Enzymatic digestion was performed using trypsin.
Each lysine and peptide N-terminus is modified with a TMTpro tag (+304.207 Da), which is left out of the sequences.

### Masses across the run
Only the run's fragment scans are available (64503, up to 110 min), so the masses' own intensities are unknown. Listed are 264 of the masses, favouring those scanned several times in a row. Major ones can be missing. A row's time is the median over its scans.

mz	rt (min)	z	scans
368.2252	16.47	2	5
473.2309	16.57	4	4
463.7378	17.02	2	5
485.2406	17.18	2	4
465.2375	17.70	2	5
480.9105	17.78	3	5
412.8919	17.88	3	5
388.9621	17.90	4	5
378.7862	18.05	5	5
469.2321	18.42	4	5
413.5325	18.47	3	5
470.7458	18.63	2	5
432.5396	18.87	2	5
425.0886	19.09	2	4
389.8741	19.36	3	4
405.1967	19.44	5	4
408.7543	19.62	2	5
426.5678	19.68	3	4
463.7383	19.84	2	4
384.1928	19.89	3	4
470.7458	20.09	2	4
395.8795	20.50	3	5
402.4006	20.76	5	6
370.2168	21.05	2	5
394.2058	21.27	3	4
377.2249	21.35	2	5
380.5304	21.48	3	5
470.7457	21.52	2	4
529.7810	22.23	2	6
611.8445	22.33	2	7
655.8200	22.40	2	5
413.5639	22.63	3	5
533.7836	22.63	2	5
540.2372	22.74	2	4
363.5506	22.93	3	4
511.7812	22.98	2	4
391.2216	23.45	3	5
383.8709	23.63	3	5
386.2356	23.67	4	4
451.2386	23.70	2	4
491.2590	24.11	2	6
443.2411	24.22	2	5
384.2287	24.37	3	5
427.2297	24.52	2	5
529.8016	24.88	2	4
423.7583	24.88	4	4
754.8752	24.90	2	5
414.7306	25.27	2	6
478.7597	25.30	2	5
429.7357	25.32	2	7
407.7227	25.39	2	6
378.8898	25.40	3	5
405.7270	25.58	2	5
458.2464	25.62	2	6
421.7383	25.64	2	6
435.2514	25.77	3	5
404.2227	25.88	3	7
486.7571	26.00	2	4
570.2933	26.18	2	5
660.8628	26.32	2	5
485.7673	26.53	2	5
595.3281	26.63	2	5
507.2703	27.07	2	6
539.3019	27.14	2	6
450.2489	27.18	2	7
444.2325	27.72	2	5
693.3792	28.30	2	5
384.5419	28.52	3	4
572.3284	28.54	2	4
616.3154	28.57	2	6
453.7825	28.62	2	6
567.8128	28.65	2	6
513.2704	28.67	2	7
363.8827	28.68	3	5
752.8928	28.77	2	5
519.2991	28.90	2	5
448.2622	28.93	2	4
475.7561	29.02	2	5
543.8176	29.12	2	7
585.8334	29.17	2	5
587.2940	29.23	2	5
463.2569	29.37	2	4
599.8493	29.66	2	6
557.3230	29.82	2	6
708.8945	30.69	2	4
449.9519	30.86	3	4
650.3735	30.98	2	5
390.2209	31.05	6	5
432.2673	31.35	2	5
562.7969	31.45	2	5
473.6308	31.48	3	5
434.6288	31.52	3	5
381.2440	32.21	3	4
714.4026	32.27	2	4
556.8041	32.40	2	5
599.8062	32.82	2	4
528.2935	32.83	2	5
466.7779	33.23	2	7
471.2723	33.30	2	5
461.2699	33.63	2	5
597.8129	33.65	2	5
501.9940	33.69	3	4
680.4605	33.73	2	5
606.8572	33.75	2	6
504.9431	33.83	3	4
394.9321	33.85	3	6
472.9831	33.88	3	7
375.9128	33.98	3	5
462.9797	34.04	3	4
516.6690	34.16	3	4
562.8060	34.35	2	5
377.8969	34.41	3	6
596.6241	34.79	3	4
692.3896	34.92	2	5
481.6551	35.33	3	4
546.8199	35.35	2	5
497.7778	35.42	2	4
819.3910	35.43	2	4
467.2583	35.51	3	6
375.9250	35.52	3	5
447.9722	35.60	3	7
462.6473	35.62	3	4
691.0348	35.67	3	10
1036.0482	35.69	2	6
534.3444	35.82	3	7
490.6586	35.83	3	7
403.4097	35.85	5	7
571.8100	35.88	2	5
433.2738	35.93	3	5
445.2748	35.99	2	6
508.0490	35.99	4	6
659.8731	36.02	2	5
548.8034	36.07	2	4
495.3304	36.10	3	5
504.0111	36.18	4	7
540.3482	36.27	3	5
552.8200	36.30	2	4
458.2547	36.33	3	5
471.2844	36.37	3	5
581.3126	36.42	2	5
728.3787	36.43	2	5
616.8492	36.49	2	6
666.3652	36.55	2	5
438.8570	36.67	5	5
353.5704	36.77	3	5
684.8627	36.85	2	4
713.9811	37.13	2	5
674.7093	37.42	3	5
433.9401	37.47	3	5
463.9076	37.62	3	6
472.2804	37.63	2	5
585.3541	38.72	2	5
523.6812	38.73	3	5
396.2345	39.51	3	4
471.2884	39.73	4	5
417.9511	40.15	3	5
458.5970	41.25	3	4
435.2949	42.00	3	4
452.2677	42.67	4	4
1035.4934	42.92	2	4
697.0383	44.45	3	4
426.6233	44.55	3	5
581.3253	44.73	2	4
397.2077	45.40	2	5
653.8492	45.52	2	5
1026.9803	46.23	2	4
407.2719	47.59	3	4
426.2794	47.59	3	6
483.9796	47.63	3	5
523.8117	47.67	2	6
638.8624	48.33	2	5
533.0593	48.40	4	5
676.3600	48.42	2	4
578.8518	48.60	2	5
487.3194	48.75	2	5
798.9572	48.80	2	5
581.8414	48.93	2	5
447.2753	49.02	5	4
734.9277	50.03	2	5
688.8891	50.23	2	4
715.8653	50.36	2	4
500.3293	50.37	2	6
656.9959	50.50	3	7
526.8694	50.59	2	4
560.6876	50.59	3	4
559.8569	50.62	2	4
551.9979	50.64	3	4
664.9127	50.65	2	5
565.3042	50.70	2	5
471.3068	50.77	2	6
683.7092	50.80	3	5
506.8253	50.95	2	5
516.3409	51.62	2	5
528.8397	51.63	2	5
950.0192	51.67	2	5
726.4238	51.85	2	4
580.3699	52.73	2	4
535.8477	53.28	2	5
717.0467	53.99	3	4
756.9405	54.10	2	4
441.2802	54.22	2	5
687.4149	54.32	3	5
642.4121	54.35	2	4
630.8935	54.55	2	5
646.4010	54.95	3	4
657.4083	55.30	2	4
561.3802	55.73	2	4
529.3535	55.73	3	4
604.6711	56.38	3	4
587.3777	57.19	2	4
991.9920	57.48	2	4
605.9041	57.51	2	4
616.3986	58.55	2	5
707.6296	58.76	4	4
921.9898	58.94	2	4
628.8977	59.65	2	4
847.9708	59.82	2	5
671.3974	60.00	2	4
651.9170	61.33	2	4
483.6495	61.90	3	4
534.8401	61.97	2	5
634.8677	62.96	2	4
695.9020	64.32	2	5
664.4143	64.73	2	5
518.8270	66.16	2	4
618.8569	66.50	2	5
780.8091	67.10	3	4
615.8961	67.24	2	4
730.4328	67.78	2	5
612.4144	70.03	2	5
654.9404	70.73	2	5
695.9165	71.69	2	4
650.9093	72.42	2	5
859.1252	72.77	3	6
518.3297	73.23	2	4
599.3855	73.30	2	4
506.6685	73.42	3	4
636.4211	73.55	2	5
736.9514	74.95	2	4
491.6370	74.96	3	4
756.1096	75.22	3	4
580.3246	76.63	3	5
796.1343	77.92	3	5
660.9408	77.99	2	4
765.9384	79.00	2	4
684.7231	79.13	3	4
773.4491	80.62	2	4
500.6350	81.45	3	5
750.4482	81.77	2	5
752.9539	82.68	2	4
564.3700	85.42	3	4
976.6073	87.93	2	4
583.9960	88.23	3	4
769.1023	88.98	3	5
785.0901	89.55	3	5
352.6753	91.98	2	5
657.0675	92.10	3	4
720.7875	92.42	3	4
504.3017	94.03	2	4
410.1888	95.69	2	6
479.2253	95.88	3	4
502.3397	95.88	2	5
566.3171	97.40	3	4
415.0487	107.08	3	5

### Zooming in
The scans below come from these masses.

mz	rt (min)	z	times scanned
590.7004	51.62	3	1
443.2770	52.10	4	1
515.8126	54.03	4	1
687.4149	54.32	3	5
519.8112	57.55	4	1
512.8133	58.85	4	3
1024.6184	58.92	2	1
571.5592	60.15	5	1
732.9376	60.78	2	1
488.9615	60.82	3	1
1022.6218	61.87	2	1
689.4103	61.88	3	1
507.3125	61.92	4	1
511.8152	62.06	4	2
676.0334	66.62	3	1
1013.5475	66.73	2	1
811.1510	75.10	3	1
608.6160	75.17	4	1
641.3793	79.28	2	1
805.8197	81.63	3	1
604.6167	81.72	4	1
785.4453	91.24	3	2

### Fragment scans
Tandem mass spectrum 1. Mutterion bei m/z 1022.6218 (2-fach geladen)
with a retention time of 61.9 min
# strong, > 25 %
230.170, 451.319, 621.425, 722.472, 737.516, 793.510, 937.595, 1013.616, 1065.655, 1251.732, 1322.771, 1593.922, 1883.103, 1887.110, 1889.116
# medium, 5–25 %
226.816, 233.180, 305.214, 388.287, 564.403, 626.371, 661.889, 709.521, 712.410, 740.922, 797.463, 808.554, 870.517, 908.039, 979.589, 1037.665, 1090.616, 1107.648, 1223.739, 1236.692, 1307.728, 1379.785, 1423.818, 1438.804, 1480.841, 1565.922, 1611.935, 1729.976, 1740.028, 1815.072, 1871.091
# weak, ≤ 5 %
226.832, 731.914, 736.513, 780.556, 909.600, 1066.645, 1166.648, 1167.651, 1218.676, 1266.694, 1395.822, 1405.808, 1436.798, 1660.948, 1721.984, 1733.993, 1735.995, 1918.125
Putative peptide: KAEQWATGLK, 99%
Ions assigned:
| m/z | ion |
|---|---|
| 451.319 | y1 |
| 564.403 | y2 |
| 621.425 | y3 |
| 722.472 | y4 |
| 793.510 | y5 |
| 979.589 | y6 |
| 1107.648 | y7 |
| 1236.692 | y8 |
| 1307.728 | y9 |
| 737.516 | b1 |
| 808.554 | b2 |
| 937.595 | b3 |
| 1065.655 | b4 |
| 1251.732 | b5 |
| 626.371 | b5^2 |
| 1322.771 | b6 |
| 661.889 | b6^2 |
| 1423.818 | b7 |
| 712.410 | b7^2 |
| 1480.841 | b8 |
| 740.922 | b8^2 |
| 1593.922 | b9 |
| 797.463 | b9^2 |
| 1090.616 | y7-NH3 |
| 1218.676 | y8-H2O |
| 1405.808 | b7-H2O |
| 731.914 | b8-H2O^2 |
| 709.521 | a1 |
| 780.556 | a2 |
| 909.600 | a3 |
| 1037.665 | a4 |
| 1223.739 | a5 |
| 1395.822 | a7 |
| 1565.922 | a9 |
| 1013.616 | p-H2O^2 |
| 305.214 | intact tag |

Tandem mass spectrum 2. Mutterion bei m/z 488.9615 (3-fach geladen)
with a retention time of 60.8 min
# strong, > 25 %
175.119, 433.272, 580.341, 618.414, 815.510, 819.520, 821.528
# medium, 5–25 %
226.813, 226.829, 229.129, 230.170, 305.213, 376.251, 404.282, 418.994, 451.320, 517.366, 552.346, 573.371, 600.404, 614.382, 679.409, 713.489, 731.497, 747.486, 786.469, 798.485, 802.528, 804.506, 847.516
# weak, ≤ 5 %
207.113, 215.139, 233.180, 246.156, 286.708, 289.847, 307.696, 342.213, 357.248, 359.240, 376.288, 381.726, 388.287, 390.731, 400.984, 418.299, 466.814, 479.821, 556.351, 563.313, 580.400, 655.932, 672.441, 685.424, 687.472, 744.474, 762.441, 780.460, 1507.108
Putative peptide: QFVTAYK, 99%
Ions assigned:
| m/z | ion |
|---|---|
| 451.320 | y1 |
| 614.382 | y2 |
| 307.696 | y2^2 |
| 685.424 | y3 |
| 786.469 | y4 |
| 433.272 | b1 |
| 580.341 | b2 |
| 679.409 | b3 |
| 780.460 | b4 |
| 563.313 | b2-NH3 |
| 762.441 | b4-H2O |
| 552.346 | a2 |
| 305.213 | intact tag |

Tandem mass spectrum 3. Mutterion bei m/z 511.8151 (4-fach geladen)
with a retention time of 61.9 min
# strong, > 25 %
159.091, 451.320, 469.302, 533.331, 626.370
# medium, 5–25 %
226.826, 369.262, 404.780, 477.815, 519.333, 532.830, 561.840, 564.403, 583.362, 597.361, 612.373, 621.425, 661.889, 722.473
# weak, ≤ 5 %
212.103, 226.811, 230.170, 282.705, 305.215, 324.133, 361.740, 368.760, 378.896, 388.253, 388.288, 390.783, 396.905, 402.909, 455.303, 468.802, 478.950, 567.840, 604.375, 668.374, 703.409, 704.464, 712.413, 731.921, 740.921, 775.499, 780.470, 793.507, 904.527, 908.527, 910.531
The same neutral mass as scan 1, in a different charge state and at about the same time. The peaks in common include that scan's b6^2, b7^2, b8^2, y1, y2, y3, y4 and y5.
Putative peptide: KAEQWATGLK, 99%
Ions assigned:
| m/z | ion |
|---|---|
| 451.320 | y1 |
| 564.403 | y2 |
| 282.705 | y2^2 |
| 621.425 | y3 |
| 722.473 | y4 |
| 361.740 | y4^2 |
| 793.507 | y5 |
| 369.262 | b1^2 |
| 404.780 | b2^2 |
| 469.302 | b3^2 |
| 533.331 | b4^2 |
| 626.370 | b5^2 |
| 661.889 | b6^2 |
| 712.413 | b7^2 |
| 740.921 | b8^2 |
| 704.464 | y4-H2O |
| 775.499 | y5-H2O |
| 388.253 | y5-H2O^2 |
| 703.409 | b7-H2O^2 |
| 731.921 | b8-H2O^2 |
| 159.091 | immonium W |
| 305.215 | intact tag |

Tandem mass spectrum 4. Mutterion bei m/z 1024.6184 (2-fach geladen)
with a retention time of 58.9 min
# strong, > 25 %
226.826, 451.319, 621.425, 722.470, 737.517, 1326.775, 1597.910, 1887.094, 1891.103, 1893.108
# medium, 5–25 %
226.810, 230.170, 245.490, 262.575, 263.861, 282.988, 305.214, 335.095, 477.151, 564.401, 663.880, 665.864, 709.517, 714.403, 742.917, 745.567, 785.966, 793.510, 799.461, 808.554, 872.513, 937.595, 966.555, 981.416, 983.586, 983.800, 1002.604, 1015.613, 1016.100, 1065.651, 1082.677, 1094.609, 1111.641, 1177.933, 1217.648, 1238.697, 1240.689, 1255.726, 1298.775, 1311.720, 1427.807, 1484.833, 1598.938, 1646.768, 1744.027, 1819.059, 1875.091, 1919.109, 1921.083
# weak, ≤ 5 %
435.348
Against scan 3, this peptide measures about 3.99 Da heavier. Recurring here: that scan's y1, y2, y3, y4 and y5. Moved by the same mass, divided by the ion's charge: that scan's b6^2 to 663.880, b7^2 to 714.403, b8^2 to 742.917.
Putative peptide: KAEQW[Trp->Kynurenin]ATGLK, 90%
Ions assigned:
| m/z | ion |
|---|---|
| 451.319 | y1 |
| 564.401 | y2 |
| 621.425 | y3 |
| 722.470 | y4 |
| 793.510 | y5 |
| 983.586 | y6 |
| 1111.641 | y7 |
| 1240.689 | y8 |
| 1311.720 | y9 |
| 737.517 | b1 |
| 808.554 | b2 |
| 937.595 | b3 |
| 1065.651 | b4 |
| 1255.726 | b5 |
| 1326.775 | b6 |
| 663.880 | b6^2 |
| 1427.807 | b7 |
| 714.403 | b7^2 |
| 1484.833 | b8 |
| 742.917 | b8^2 |
| 1597.910 | b9 |
| 799.461 | b9^2 |
| 966.555 | y6-NH3 |
| 1094.609 | y7-NH3 |
| 1238.697 | b5-NH3 |
| 709.517 | a1 |
| 1298.775 | a6 |
| 1015.613 | p-H2O^2 |
| 1016.100 | p-NH3^2 |
| 305.214 | intact tag |

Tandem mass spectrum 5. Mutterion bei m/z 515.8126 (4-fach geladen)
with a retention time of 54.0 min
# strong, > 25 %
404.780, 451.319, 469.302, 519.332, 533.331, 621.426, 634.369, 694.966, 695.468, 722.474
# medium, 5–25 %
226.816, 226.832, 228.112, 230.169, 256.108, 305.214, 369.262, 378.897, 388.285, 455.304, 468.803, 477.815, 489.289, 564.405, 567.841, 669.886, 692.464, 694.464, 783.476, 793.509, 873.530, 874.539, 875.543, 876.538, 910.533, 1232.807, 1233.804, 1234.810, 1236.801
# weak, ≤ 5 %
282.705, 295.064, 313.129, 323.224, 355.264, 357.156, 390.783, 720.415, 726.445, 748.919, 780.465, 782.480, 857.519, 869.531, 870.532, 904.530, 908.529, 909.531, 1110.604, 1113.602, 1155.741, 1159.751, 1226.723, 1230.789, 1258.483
Against scan 3, this peptide measures about 15.99 Da heavier. Shared peaks include scan 3's b3^2, b4^2, y1, y2, y2^2, y3, y4 and y5. Moved by the same mass, divided by the ion's charge: scan 3's b5^2 to 634.369, b6^2 to 669.886, b7^2 to 720.415, b8^2 to 748.919.
Putative peptide: KAEQW[Oxidation]ATGLK, 90%
Ions assigned:
| m/z | ion |
|---|---|
| 451.319 | y1 |
| 564.405 | y2 |
| 282.705 | y2^2 |
| 621.426 | y3 |
| 722.474 | y4 |
| 793.509 | y5 |
| 369.262 | b1^2 |
| 404.780 | b2^2 |
| 469.302 | b3^2 |
| 533.331 | b4^2 |
| 634.369 | b5^2 |
| 669.886 | b6^2 |
| 720.415 | b7^2 |
| 748.919 | b8^2 |
| 489.289 | y6-H2O^2 |
| 305.214 | intact tag |

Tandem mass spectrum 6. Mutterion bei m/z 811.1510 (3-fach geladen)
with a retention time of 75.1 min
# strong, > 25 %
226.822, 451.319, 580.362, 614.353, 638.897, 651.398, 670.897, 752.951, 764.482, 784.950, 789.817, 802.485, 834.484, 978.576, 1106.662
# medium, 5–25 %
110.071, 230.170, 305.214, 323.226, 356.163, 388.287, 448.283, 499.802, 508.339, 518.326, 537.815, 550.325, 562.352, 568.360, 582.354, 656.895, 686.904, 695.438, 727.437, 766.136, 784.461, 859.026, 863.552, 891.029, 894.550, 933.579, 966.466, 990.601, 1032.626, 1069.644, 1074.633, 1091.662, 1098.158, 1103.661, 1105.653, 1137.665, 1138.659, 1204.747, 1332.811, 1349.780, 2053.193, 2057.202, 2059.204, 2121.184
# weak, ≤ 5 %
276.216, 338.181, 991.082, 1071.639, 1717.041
Putative peptide: M[Oxidation]NKTQLIDVIAEK, 99%
Ions assigned:
| m/z | ion |
|---|---|
| 451.319 | y1 |
| 580.362 | y2 |
| 651.398 | y3 |
| 764.482 | y4 |
| 863.552 | y5 |
| 978.576 | y6 |
| 1091.662 | y7 |
| 1204.747 | y8 |
| 1332.811 | y9 |
| 933.579 | y11^2 |
| 990.601 | y12^2 |
| 499.802 | b3^2 |
| 550.325 | b4^2 |
| 614.353 | b5^2 |
| 670.897 | b6^2 |
| 727.437 | b7^2 |
| 784.950 | b8^2 |
| 834.484 | b9^2 |
| 891.029 | b10^2 |
| 562.352 | y2-H2O |
| 1074.633 | y7-NH3 |
| 1717.041 | b10-CH4SO |
| 789.817 | p-CH4SO^3 |
| 305.214 | intact tag |

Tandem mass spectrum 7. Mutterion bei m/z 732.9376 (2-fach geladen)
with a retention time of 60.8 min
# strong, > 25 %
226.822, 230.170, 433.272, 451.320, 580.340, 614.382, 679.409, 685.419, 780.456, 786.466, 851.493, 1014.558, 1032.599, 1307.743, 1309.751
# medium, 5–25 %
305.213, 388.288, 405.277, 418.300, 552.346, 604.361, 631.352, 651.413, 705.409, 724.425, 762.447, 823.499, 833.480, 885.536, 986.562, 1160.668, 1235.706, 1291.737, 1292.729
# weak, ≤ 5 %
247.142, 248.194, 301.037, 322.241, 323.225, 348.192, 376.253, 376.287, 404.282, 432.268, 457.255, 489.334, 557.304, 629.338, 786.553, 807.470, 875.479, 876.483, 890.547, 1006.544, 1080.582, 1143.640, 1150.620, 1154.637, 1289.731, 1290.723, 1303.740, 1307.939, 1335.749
Same neutral mass as scan 2, in a different charge state and at about the same time. The peaks in common include that scan's b1, b2, b3, b4, y1, y2, y3 and y4.
Putative peptide: QFVTAYK, 99%
Ions assigned:
| m/z | ion |
|---|---|
| 451.320 | y1 |
| 614.382 | y2 |
| 685.419 | y3 |
| 786.466 | y4 |
| 885.536 | y5 |
| 1032.599 | y6 |
| 433.272 | b1 |
| 580.340 | b2 |
| 679.409 | b3 |
| 780.456 | b4 |
| 851.493 | b5 |
| 1014.558 | b6 |
| 762.447 | b4-H2O |
| 833.480 | b5-H2O |
| 405.277 | a1 |
| 552.346 | a2 |
| 651.413 | a3 |
| 823.499 | a5 |
| 986.562 | a6 |
| 724.425 | p-NH3^2 |
| 247.142 | internal FV |
| 348.192 | internal FVT |
| 305.213 | intact tag |

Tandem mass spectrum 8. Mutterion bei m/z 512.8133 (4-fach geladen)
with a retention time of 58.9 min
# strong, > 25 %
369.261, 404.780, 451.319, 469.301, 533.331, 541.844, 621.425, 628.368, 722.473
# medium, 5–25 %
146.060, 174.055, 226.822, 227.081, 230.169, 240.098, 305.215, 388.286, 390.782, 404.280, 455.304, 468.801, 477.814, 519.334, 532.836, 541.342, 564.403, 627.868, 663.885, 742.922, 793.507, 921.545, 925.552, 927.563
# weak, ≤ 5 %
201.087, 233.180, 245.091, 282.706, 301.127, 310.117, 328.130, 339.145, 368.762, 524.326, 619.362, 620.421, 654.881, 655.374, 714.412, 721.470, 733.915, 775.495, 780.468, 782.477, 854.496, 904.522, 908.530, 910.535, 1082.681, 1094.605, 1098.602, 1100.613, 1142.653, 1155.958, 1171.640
Same neutral mass as scan 4, in a different charge state and at about the same time. Recurring here: that scan's b6^2, b7^2, b8^2, y1, y2, y3, y4 and y5.
Putative peptide: KAEQW[Trp->Kynurenin]ATGLK, 90%
Ions assigned:
| m/z | ion |
|---|---|
| 451.319 | y1 |
| 564.403 | y2 |
| 282.706 | y2^2 |
| 621.425 | y3 |
| 722.473 | y4 |
| 793.507 | y5 |
| 369.261 | b1^2 |
| 404.780 | b2^2 |
| 469.301 | b3^2 |
| 533.331 | b4^2 |
| 628.368 | b5^2 |
| 663.885 | b6^2 |
| 714.412 | b7^2 |
| 742.922 | b8^2 |
| 775.495 | y5-H2O |
| 1094.605 | y7-NH3 |
| 524.326 | b4-H2O^2 |
| 619.362 | b5-H2O^2 |
| 654.881 | b6-H2O^2 |
| 655.374 | b6-NH3^2 |
| 733.915 | b8-H2O^2 |
| 201.087 | internal AE |
| 305.215 | intact tag |

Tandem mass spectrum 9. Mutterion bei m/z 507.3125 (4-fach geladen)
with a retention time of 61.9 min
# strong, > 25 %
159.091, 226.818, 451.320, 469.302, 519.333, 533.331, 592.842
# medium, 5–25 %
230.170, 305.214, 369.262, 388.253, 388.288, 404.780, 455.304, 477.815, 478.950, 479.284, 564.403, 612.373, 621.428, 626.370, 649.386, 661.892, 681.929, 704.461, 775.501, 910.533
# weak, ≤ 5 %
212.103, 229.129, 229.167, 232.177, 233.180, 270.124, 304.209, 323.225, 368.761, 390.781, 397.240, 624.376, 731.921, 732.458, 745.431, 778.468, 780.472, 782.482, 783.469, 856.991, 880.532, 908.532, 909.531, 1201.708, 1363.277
Relative to scan 1, the neutral mass is about 18.01 Da lighter. Shared peaks include that scan's b5^2, b6^2, y1, y2 and y3. Moved by the same mass, divided by the ion's charge: that scan's b8^2 to 731.921, y4 to 704.461, y5 to 775.501.
Putative peptide: KAEQWAT[Dehydrated]GLK, 90%
Ions assigned:
| m/z | ion |
|---|---|
| 451.320 | y1 |
| 564.403 | y2 |
| 621.428 | y3 |
| 704.461 | y4 |
| 775.501 | y5 |
| 388.253 | y5^2 |
| 369.262 | b1^2 |
| 404.780 | b2^2 |
| 469.302 | b3^2 |
| 533.331 | b4^2 |
| 626.370 | b5^2 |
| 661.892 | b6^2 |
| 731.921 | b8^2 |
| 212.103 | internal AT[Dehydrated]G |
| 159.091 | immonium W |
| 305.214 | intact tag |

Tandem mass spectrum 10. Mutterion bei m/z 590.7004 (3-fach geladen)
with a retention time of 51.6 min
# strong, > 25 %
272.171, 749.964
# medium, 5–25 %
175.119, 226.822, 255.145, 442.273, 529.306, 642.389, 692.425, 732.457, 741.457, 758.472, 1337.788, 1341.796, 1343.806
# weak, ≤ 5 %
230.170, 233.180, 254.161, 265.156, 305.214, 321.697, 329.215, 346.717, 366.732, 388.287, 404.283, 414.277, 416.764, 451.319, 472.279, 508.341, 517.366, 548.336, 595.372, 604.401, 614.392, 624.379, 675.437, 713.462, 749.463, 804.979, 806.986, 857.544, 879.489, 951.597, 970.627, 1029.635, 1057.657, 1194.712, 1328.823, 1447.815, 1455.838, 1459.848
Putative peptide: HSLVPLKDPR, 99%
Ions assigned:
| m/z | ion |
|---|---|
| 175.119 | y1 |
| 272.171 | y2 |
| 1029.635 | y6 |
| 1328.823 | y9 |
| 442.273 | b1 |
| 529.306 | b2 |
| 265.156 | b2^2 |
| 642.389 | b3 |
| 321.697 | b3^2 |
| 741.457 | b4 |
| 951.597 | b6 |
| 749.964 | b8^2 |
| 254.161 | y2-H2O |
| 255.145 | y2-NH3 |
| 624.379 | b3-H2O |
| 414.277 | a1 |
| 614.392 | a3 |
| 713.462 | a4 |
| 548.336 | internal KD |
| 758.472 | internal PLKD |
| 305.214 | intact tag |
Probable second peptide in the scan: VLSAGM[Oxidation]QAPSGK (3+), giving y1 451.319, y2 508.341, b2 517.366, y3 595.372, b3 604.401, b4 675.437, y4 692.425, b5 732.457, b6 879.489

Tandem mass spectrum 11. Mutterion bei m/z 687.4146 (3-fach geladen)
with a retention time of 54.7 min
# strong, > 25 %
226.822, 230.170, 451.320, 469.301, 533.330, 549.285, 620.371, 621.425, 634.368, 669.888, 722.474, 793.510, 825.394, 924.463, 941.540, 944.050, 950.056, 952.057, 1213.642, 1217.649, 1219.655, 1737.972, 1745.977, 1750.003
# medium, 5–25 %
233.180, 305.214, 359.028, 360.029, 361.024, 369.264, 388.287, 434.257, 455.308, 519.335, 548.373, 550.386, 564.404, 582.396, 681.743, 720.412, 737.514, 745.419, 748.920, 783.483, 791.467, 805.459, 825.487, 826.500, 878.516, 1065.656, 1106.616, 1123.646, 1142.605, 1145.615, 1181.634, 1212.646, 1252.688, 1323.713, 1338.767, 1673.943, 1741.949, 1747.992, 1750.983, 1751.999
Same neutral mass as scan 5, at another charge. The peaks in common include that scan's b6^2, b7^2, b8^2, y1, y2, y3, y4 and y5.
Putative peptide: KAEQW[Oxidation]ATGLK, 90%
Ions assigned:
| m/z | ion |
|---|---|
| 451.320 | y1 |
| 564.404 | y2 |
| 621.425 | y3 |
| 722.474 | y4 |
| 793.510 | y5 |
| 1123.646 | y7 |
| 1252.688 | y8 |
| 1323.713 | y9 |
| 737.514 | b1 |
| 369.264 | b1^2 |
| 469.301 | b3^2 |
| 1065.656 | b4 |
| 533.330 | b4^2 |
| 634.368 | b5^2 |
| 1338.767 | b6 |
| 669.888 | b6^2 |
| 720.412 | b7^2 |
| 748.920 | b8^2 |
| 805.459 | b9^2 |
| 1106.616 | y7-NH3 |
| 681.743 | p-NH3^3 |
| 305.214 | intact tag |

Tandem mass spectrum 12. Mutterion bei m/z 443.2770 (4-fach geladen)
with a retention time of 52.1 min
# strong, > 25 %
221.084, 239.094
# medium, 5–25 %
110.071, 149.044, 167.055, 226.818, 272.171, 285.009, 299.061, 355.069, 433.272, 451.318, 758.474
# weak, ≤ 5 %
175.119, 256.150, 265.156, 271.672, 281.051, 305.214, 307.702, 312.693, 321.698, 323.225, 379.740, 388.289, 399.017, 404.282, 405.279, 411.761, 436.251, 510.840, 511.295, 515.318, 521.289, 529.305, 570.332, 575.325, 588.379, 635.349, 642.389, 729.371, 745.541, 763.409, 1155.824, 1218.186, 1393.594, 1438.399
Same neutral mass as scan 10, at another charge and at about the same time. Recurring here: scan 10's b2, b2^2, b3, b3^2, y1 and y2.
Putative peptide: HSLVPLKDPR, 90%
Ions assigned:
| m/z | ion |
|---|---|
| 175.119 | y1 |
| 272.171 | y2 |
| 515.318 | y6^2 |
| 529.305 | b2 |
| 265.156 | b2^2 |
| 642.389 | b3 |
| 321.698 | b3^2 |
| 511.295 | b2-H2O |
| 256.150 | b2-H2O^2 |
| 312.693 | b3-H2O^2 |
| 110.071 | immonium H |
| 305.214 | intact tag |

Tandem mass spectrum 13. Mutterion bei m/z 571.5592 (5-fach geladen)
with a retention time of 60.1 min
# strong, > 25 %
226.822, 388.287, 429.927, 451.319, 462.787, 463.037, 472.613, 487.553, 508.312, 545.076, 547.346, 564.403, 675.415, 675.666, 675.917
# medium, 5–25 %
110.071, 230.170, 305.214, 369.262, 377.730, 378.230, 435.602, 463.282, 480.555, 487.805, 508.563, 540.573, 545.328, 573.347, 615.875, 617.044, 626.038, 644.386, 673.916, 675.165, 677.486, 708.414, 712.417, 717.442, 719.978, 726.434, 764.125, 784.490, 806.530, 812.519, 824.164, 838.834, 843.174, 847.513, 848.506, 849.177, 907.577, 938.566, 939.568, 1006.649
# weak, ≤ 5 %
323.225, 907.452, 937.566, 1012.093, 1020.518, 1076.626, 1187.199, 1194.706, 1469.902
Putative peptide: KQLDHGQKVTELLK, 99%
Ions assigned:
| m/z | ion |
|---|---|
| 451.319 | y1 |
| 564.403 | y2 |
| 677.486 | y3 |
| 806.530 | y4 |
| 907.577 | y5 |
| 1006.649 | y6 |
| 719.978 | y7^2 |
| 812.519 | y9^2 |
| 938.566 | y11^2 |
| 626.038 | y11^3 |
| 369.262 | b1^2 |
| 547.346 | b4^2 |
| 615.875 | b5^2 |
| 644.386 | b6^2 |
| 429.927 | b6^3 |
| 708.414 | b7^2 |
| 472.613 | b7^3 |
| 726.434 | b11^3 |
| 764.125 | b12^3 |
| 110.071 | immonium H |
| 305.214 | intact tag |

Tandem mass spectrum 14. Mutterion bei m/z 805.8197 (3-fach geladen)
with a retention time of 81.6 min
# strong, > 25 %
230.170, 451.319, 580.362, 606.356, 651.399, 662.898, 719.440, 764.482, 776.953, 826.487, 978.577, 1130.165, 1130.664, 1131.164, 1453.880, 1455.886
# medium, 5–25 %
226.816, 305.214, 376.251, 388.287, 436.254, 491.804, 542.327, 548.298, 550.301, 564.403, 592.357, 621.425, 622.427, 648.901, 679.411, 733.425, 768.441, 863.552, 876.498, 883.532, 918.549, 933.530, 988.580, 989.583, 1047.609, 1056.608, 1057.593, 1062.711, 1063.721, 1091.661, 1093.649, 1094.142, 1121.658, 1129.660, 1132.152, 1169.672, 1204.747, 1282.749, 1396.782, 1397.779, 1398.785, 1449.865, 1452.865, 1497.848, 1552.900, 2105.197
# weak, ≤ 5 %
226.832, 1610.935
Compared with scan 6, this peptide measures about 15.99 Da lighter. Recurring here: that scan's y1, y2, y3, y4, y5, y6, y7 and y8. Moved by the same mass, divided by the ion's charge: that scan's b3^2 to 491.804, b4^2 to 542.327, b5^2 to 606.356, b6^2 to 662.898, b7^2 to 719.440.
Putative peptide: MNKTQLIDVIAEK, 99%
Ions assigned:
| m/z | ion |
|---|---|
| 451.319 | y1 |
| 580.362 | y2 |
| 651.399 | y3 |
| 764.482 | y4 |
| 863.552 | y5 |
| 978.577 | y6 |
| 1091.661 | y7 |
| 1204.747 | y8 |
| 436.254 | b1 |
| 550.301 | b2 |
| 491.804 | b3^2 |
| 542.327 | b4^2 |
| 606.356 | b5^2 |
| 662.898 | b6^2 |
| 719.440 | b7^2 |
| 1552.900 | b8 |
| 776.953 | b8^2 |
| 826.487 | b9^2 |
| 918.549 | b11^2 |
| 768.441 | b8-NH3^2 |
| 305.214 | intact tag |

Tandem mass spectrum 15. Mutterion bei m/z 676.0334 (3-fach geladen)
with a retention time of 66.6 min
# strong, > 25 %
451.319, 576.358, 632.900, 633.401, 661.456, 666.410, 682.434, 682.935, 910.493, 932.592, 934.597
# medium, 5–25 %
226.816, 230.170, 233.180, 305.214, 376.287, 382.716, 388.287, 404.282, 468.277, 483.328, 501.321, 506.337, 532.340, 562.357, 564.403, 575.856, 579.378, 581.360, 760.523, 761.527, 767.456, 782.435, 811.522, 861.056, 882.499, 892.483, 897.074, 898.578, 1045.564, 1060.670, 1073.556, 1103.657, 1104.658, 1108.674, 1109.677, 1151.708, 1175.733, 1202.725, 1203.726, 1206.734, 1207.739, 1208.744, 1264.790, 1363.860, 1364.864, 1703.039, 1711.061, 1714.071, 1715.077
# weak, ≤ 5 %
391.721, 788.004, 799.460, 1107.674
Putative peptide: YINSQYWTSQK, 99%
Ions assigned:
| m/z | ion |
|---|---|
| 451.319 | y1 |
| 579.378 | y2 |
| 666.410 | y3 |
| 767.456 | y4 |
| 468.277 | b1 |
| 581.360 | b2 |
| 782.435 | b4 |
| 910.493 | b5 |
| 1073.556 | b6 |
| 562.357 | y2-NH3 |
| 892.483 | b5-H2O |
| 882.499 | a5 |
| 1045.564 | a6 |
| 305.214 | intact tag |

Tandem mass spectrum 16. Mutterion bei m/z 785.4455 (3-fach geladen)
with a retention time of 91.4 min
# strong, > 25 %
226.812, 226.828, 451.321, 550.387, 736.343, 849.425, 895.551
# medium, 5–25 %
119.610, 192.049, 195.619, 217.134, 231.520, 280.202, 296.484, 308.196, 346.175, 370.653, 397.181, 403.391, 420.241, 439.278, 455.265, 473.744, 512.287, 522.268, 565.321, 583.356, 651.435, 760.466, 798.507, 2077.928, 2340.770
Putative peptide: N[Deamidated]NSDLPPLFGVPFTVK, 98%
Ions assigned:
| m/z | ion |
|---|---|
| 451.321 | y1 |
| 550.387 | y2 |
| 651.435 | y3 |
| 798.507 | y4 |
| 895.551 | y5 |
| 420.241 | b1 |
| 736.343 | b4 |
| 849.425 | b5 |
| 439.278 | y5-H2O^2 |
| 308.196 | internal LPP |
| 346.175 | internal PFT |
| 455.265 | internal PPLF |
| 512.287 | internal PPLFG |

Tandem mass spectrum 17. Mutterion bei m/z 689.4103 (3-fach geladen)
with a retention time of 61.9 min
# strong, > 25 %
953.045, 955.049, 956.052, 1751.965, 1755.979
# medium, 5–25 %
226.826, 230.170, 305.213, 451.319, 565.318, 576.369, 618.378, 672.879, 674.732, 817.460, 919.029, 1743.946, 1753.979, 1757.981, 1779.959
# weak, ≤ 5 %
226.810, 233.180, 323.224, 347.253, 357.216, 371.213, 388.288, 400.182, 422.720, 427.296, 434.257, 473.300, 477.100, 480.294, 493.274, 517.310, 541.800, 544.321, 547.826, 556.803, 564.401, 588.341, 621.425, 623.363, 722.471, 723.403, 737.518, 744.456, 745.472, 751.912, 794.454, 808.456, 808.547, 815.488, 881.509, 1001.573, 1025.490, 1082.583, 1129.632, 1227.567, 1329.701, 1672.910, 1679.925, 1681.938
Putative peptide: none found

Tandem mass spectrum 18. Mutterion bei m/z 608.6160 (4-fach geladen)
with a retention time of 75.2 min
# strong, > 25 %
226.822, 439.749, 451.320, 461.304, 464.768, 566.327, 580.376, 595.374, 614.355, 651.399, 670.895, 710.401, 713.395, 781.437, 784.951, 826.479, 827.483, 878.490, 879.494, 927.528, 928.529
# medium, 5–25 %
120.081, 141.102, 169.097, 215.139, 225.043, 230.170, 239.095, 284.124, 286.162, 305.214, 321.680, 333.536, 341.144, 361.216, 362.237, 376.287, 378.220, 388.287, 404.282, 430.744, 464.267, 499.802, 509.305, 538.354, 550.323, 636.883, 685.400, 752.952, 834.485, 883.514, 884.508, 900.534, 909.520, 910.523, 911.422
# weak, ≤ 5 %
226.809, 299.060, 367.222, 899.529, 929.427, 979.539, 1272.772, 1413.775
Same neutral mass as scan 6, at another charge and at about the same time. Recurring here: scan 6's b3^2, b4^2, b5^2, b6^2, b8^2, b9^2, y1 and y3.
Putative peptide: M[Oxidation]NKTQLIDVIAEK, 99%
Ions assigned:
| m/z | ion |
|---|---|
| 451.320 | y1 |
| 651.399 | y3 |
| 499.802 | b3^2 |
| 550.323 | b4^2 |
| 614.355 | b5^2 |
| 670.895 | b6^2 |
| 784.951 | b8^2 |
| 834.485 | b9^2 |
| 305.214 | intact tag |

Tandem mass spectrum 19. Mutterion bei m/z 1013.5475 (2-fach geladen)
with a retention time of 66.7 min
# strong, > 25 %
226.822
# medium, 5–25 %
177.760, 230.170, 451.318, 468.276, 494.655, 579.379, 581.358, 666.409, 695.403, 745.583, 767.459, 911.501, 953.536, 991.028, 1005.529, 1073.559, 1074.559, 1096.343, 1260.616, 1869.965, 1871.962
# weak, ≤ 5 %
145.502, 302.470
The same neutral mass as scan 15, at another charge and at about the same time. The peaks in common include scan 15's b1, b2, b6, y1, y2, y3 and y4.
Putative peptide: YINSQYWTSQK, 99%
Ions assigned:
| m/z | ion |
|---|---|
| 451.318 | y1 |
| 579.379 | y2 |
| 666.409 | y3 |
| 767.459 | y4 |
| 953.536 | y5 |
| 468.276 | b1 |
| 581.358 | b2 |
| 695.403 | b3 |
| 1073.559 | b6 |
| 1074.559 | b6 isotope |

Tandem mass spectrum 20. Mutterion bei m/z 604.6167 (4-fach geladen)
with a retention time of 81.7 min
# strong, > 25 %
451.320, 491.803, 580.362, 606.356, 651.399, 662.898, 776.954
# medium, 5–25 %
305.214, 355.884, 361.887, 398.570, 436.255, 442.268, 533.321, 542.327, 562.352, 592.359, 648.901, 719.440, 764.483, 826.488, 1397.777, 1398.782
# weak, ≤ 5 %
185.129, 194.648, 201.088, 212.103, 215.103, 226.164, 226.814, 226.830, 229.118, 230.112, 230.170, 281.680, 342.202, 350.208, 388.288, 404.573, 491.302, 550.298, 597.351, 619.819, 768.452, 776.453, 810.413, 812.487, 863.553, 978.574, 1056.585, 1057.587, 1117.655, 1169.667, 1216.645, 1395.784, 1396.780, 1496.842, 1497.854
The same neutral mass as scan 14, in a different charge state and at about the same time. The peaks in common include that scan's b8^2, b9^2, y1, y2, y3, y4, y5 and y6.
Putative peptide: MNKTQLIDVIAEK, 99%
Ions assigned:
| m/z | ion |
|---|---|
| 451.320 | y1 |
| 226.164 | y1^2 |
| 580.362 | y2 |
| 651.399 | y3 |
| 764.483 | y4 |
| 863.553 | y5 |
| 978.574 | y6 |
| 436.255 | b1 |
| 550.298 | b2 |
| 491.803 | b3^2 |
| 542.327 | b4^2 |
| 606.356 | b5^2 |
| 662.898 | b6^2 |
| 719.440 | b7^2 |
| 776.954 | b8^2 |
| 826.488 | b9^2 |
| 562.352 | y2-H2O |
| 281.680 | y2-H2O^2 |
| 533.321 | b4-H2O^2 |
| 597.351 | b5-H2O^2 |
| 185.129 | internal IA |
| 201.088 | internal AE |
| 212.103 | internal TQ-H2O |
| 215.103 | internal DV |
| 229.118 | internal ID |
| 230.112 | internal TQ |
| 342.202 | internal LID |
| 776.453 | internal NKTQ |
| 305.214 | intact tag |

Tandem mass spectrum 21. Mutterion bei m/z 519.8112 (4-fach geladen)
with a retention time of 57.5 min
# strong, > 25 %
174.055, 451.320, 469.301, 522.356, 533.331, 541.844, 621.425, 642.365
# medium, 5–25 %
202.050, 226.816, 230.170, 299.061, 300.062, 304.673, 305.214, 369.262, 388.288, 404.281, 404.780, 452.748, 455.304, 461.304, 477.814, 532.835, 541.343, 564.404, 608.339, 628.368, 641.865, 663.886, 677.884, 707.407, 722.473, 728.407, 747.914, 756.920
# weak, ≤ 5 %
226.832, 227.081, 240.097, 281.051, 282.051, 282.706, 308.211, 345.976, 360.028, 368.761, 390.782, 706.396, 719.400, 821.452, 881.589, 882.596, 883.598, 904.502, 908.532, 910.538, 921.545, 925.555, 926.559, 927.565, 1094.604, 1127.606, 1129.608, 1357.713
Relative to scan 3, the neutral mass is about 31.98 Da heavier. The peaks in common include that scan's b2^2, b3^2, b4^2, y1, y2, y2^2, y3 and y4. Shifted by that mass, divided by the ion's charge: that scan's b5^2 to 642.365, b6^2 to 677.884, b7^2 to 728.407, b8^2 to 756.920.
Putative peptide: KAEQW[Dioxidation]ATGLK, 90%
Ions assigned:
| m/z | ion |
|---|---|
| 451.320 | y1 |
| 564.404 | y2 |
| 282.706 | y2^2 |
| 621.425 | y3 |
| 722.473 | y4 |
| 369.262 | b1^2 |
| 404.780 | b2^2 |
| 469.301 | b3^2 |
| 533.331 | b4^2 |
| 642.365 | b5^2 |
| 677.884 | b6^2 |
| 728.407 | b7^2 |
| 756.920 | b8^2 |
| 719.400 | b7-H2O^2 |
| 747.914 | b8-H2O^2 |
| 305.214 | intact tag |

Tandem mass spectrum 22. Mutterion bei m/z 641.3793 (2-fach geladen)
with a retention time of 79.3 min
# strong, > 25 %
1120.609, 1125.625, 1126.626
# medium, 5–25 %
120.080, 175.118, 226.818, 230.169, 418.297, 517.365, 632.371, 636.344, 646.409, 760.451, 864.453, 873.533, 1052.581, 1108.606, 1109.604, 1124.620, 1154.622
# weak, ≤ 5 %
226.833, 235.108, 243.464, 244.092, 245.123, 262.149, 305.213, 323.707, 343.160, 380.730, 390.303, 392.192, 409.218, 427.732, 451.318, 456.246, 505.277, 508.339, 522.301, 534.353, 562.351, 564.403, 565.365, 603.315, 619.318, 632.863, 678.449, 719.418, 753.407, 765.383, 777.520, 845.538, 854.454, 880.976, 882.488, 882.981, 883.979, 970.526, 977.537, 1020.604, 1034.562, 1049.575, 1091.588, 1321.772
Putative peptide: LVENLFSR, 99%
Ions assigned:
| m/z | ion |
|---|---|
| 175.118 | y1 |
| 262.149 | y2 |
| 409.218 | y3 |
| 522.301 | y4 |
| 636.344 | y5 |
| 765.383 | y6 |
| 864.453 | y7 |
| 418.297 | b1 |
| 517.365 | b2 |
| 646.409 | b3 |
| 760.451 | b4 |
| 873.533 | b5 |
| 1020.604 | b6 |
| 245.123 | y2-NH3 |
| 392.192 | y3-NH3 |
| 505.277 | y4-NH3 |
| 619.318 | y5-NH3 |
| 390.303 | a1 |
| 845.538 | a5 |
| 632.371 | p-H2O^2 |
| 632.863 | p-NH3^2 |
| 343.160 | internal VEN |
| 456.246 | internal VENL |
| 120.080 | immonium F |
| 305.213 | intact tag |

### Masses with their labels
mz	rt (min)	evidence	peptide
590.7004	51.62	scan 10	HSLVPLKDPR
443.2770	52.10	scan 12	HSLVPLKDPR
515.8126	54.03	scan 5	KAEQW[Oxidation]ATGLK
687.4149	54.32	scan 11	KAEQW[Oxidation]ATGLK
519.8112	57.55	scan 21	KAEQW[Dioxidation]ATGLK
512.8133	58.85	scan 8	KAEQW[Trp->Kynurenin]ATGLK
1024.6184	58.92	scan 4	KAEQW[Trp->Kynurenin]ATGLK
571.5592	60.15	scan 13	KQLDHGQKVTELLK
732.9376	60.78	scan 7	QFVTAYK
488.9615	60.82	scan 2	QFVTAYK
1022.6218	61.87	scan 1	KAEQWATGLK
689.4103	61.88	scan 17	unknown
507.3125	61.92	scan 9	KAEQWAT[Dehydrated]GLK
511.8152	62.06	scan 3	KAEQWATGLK
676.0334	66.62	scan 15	YINSQYWTSQK
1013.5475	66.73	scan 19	YINSQYWTSQK
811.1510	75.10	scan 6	M[Oxidation]NKTQLIDVIAEK
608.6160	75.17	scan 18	M[Oxidation]NKTQLIDVIAEK
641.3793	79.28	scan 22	LVENLFSR
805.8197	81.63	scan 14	MNKTQLIDVIAEK
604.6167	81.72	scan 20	MNKTQLIDVIAEK
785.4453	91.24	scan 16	N[Deamidated]NSDLPPLFGVPFTVK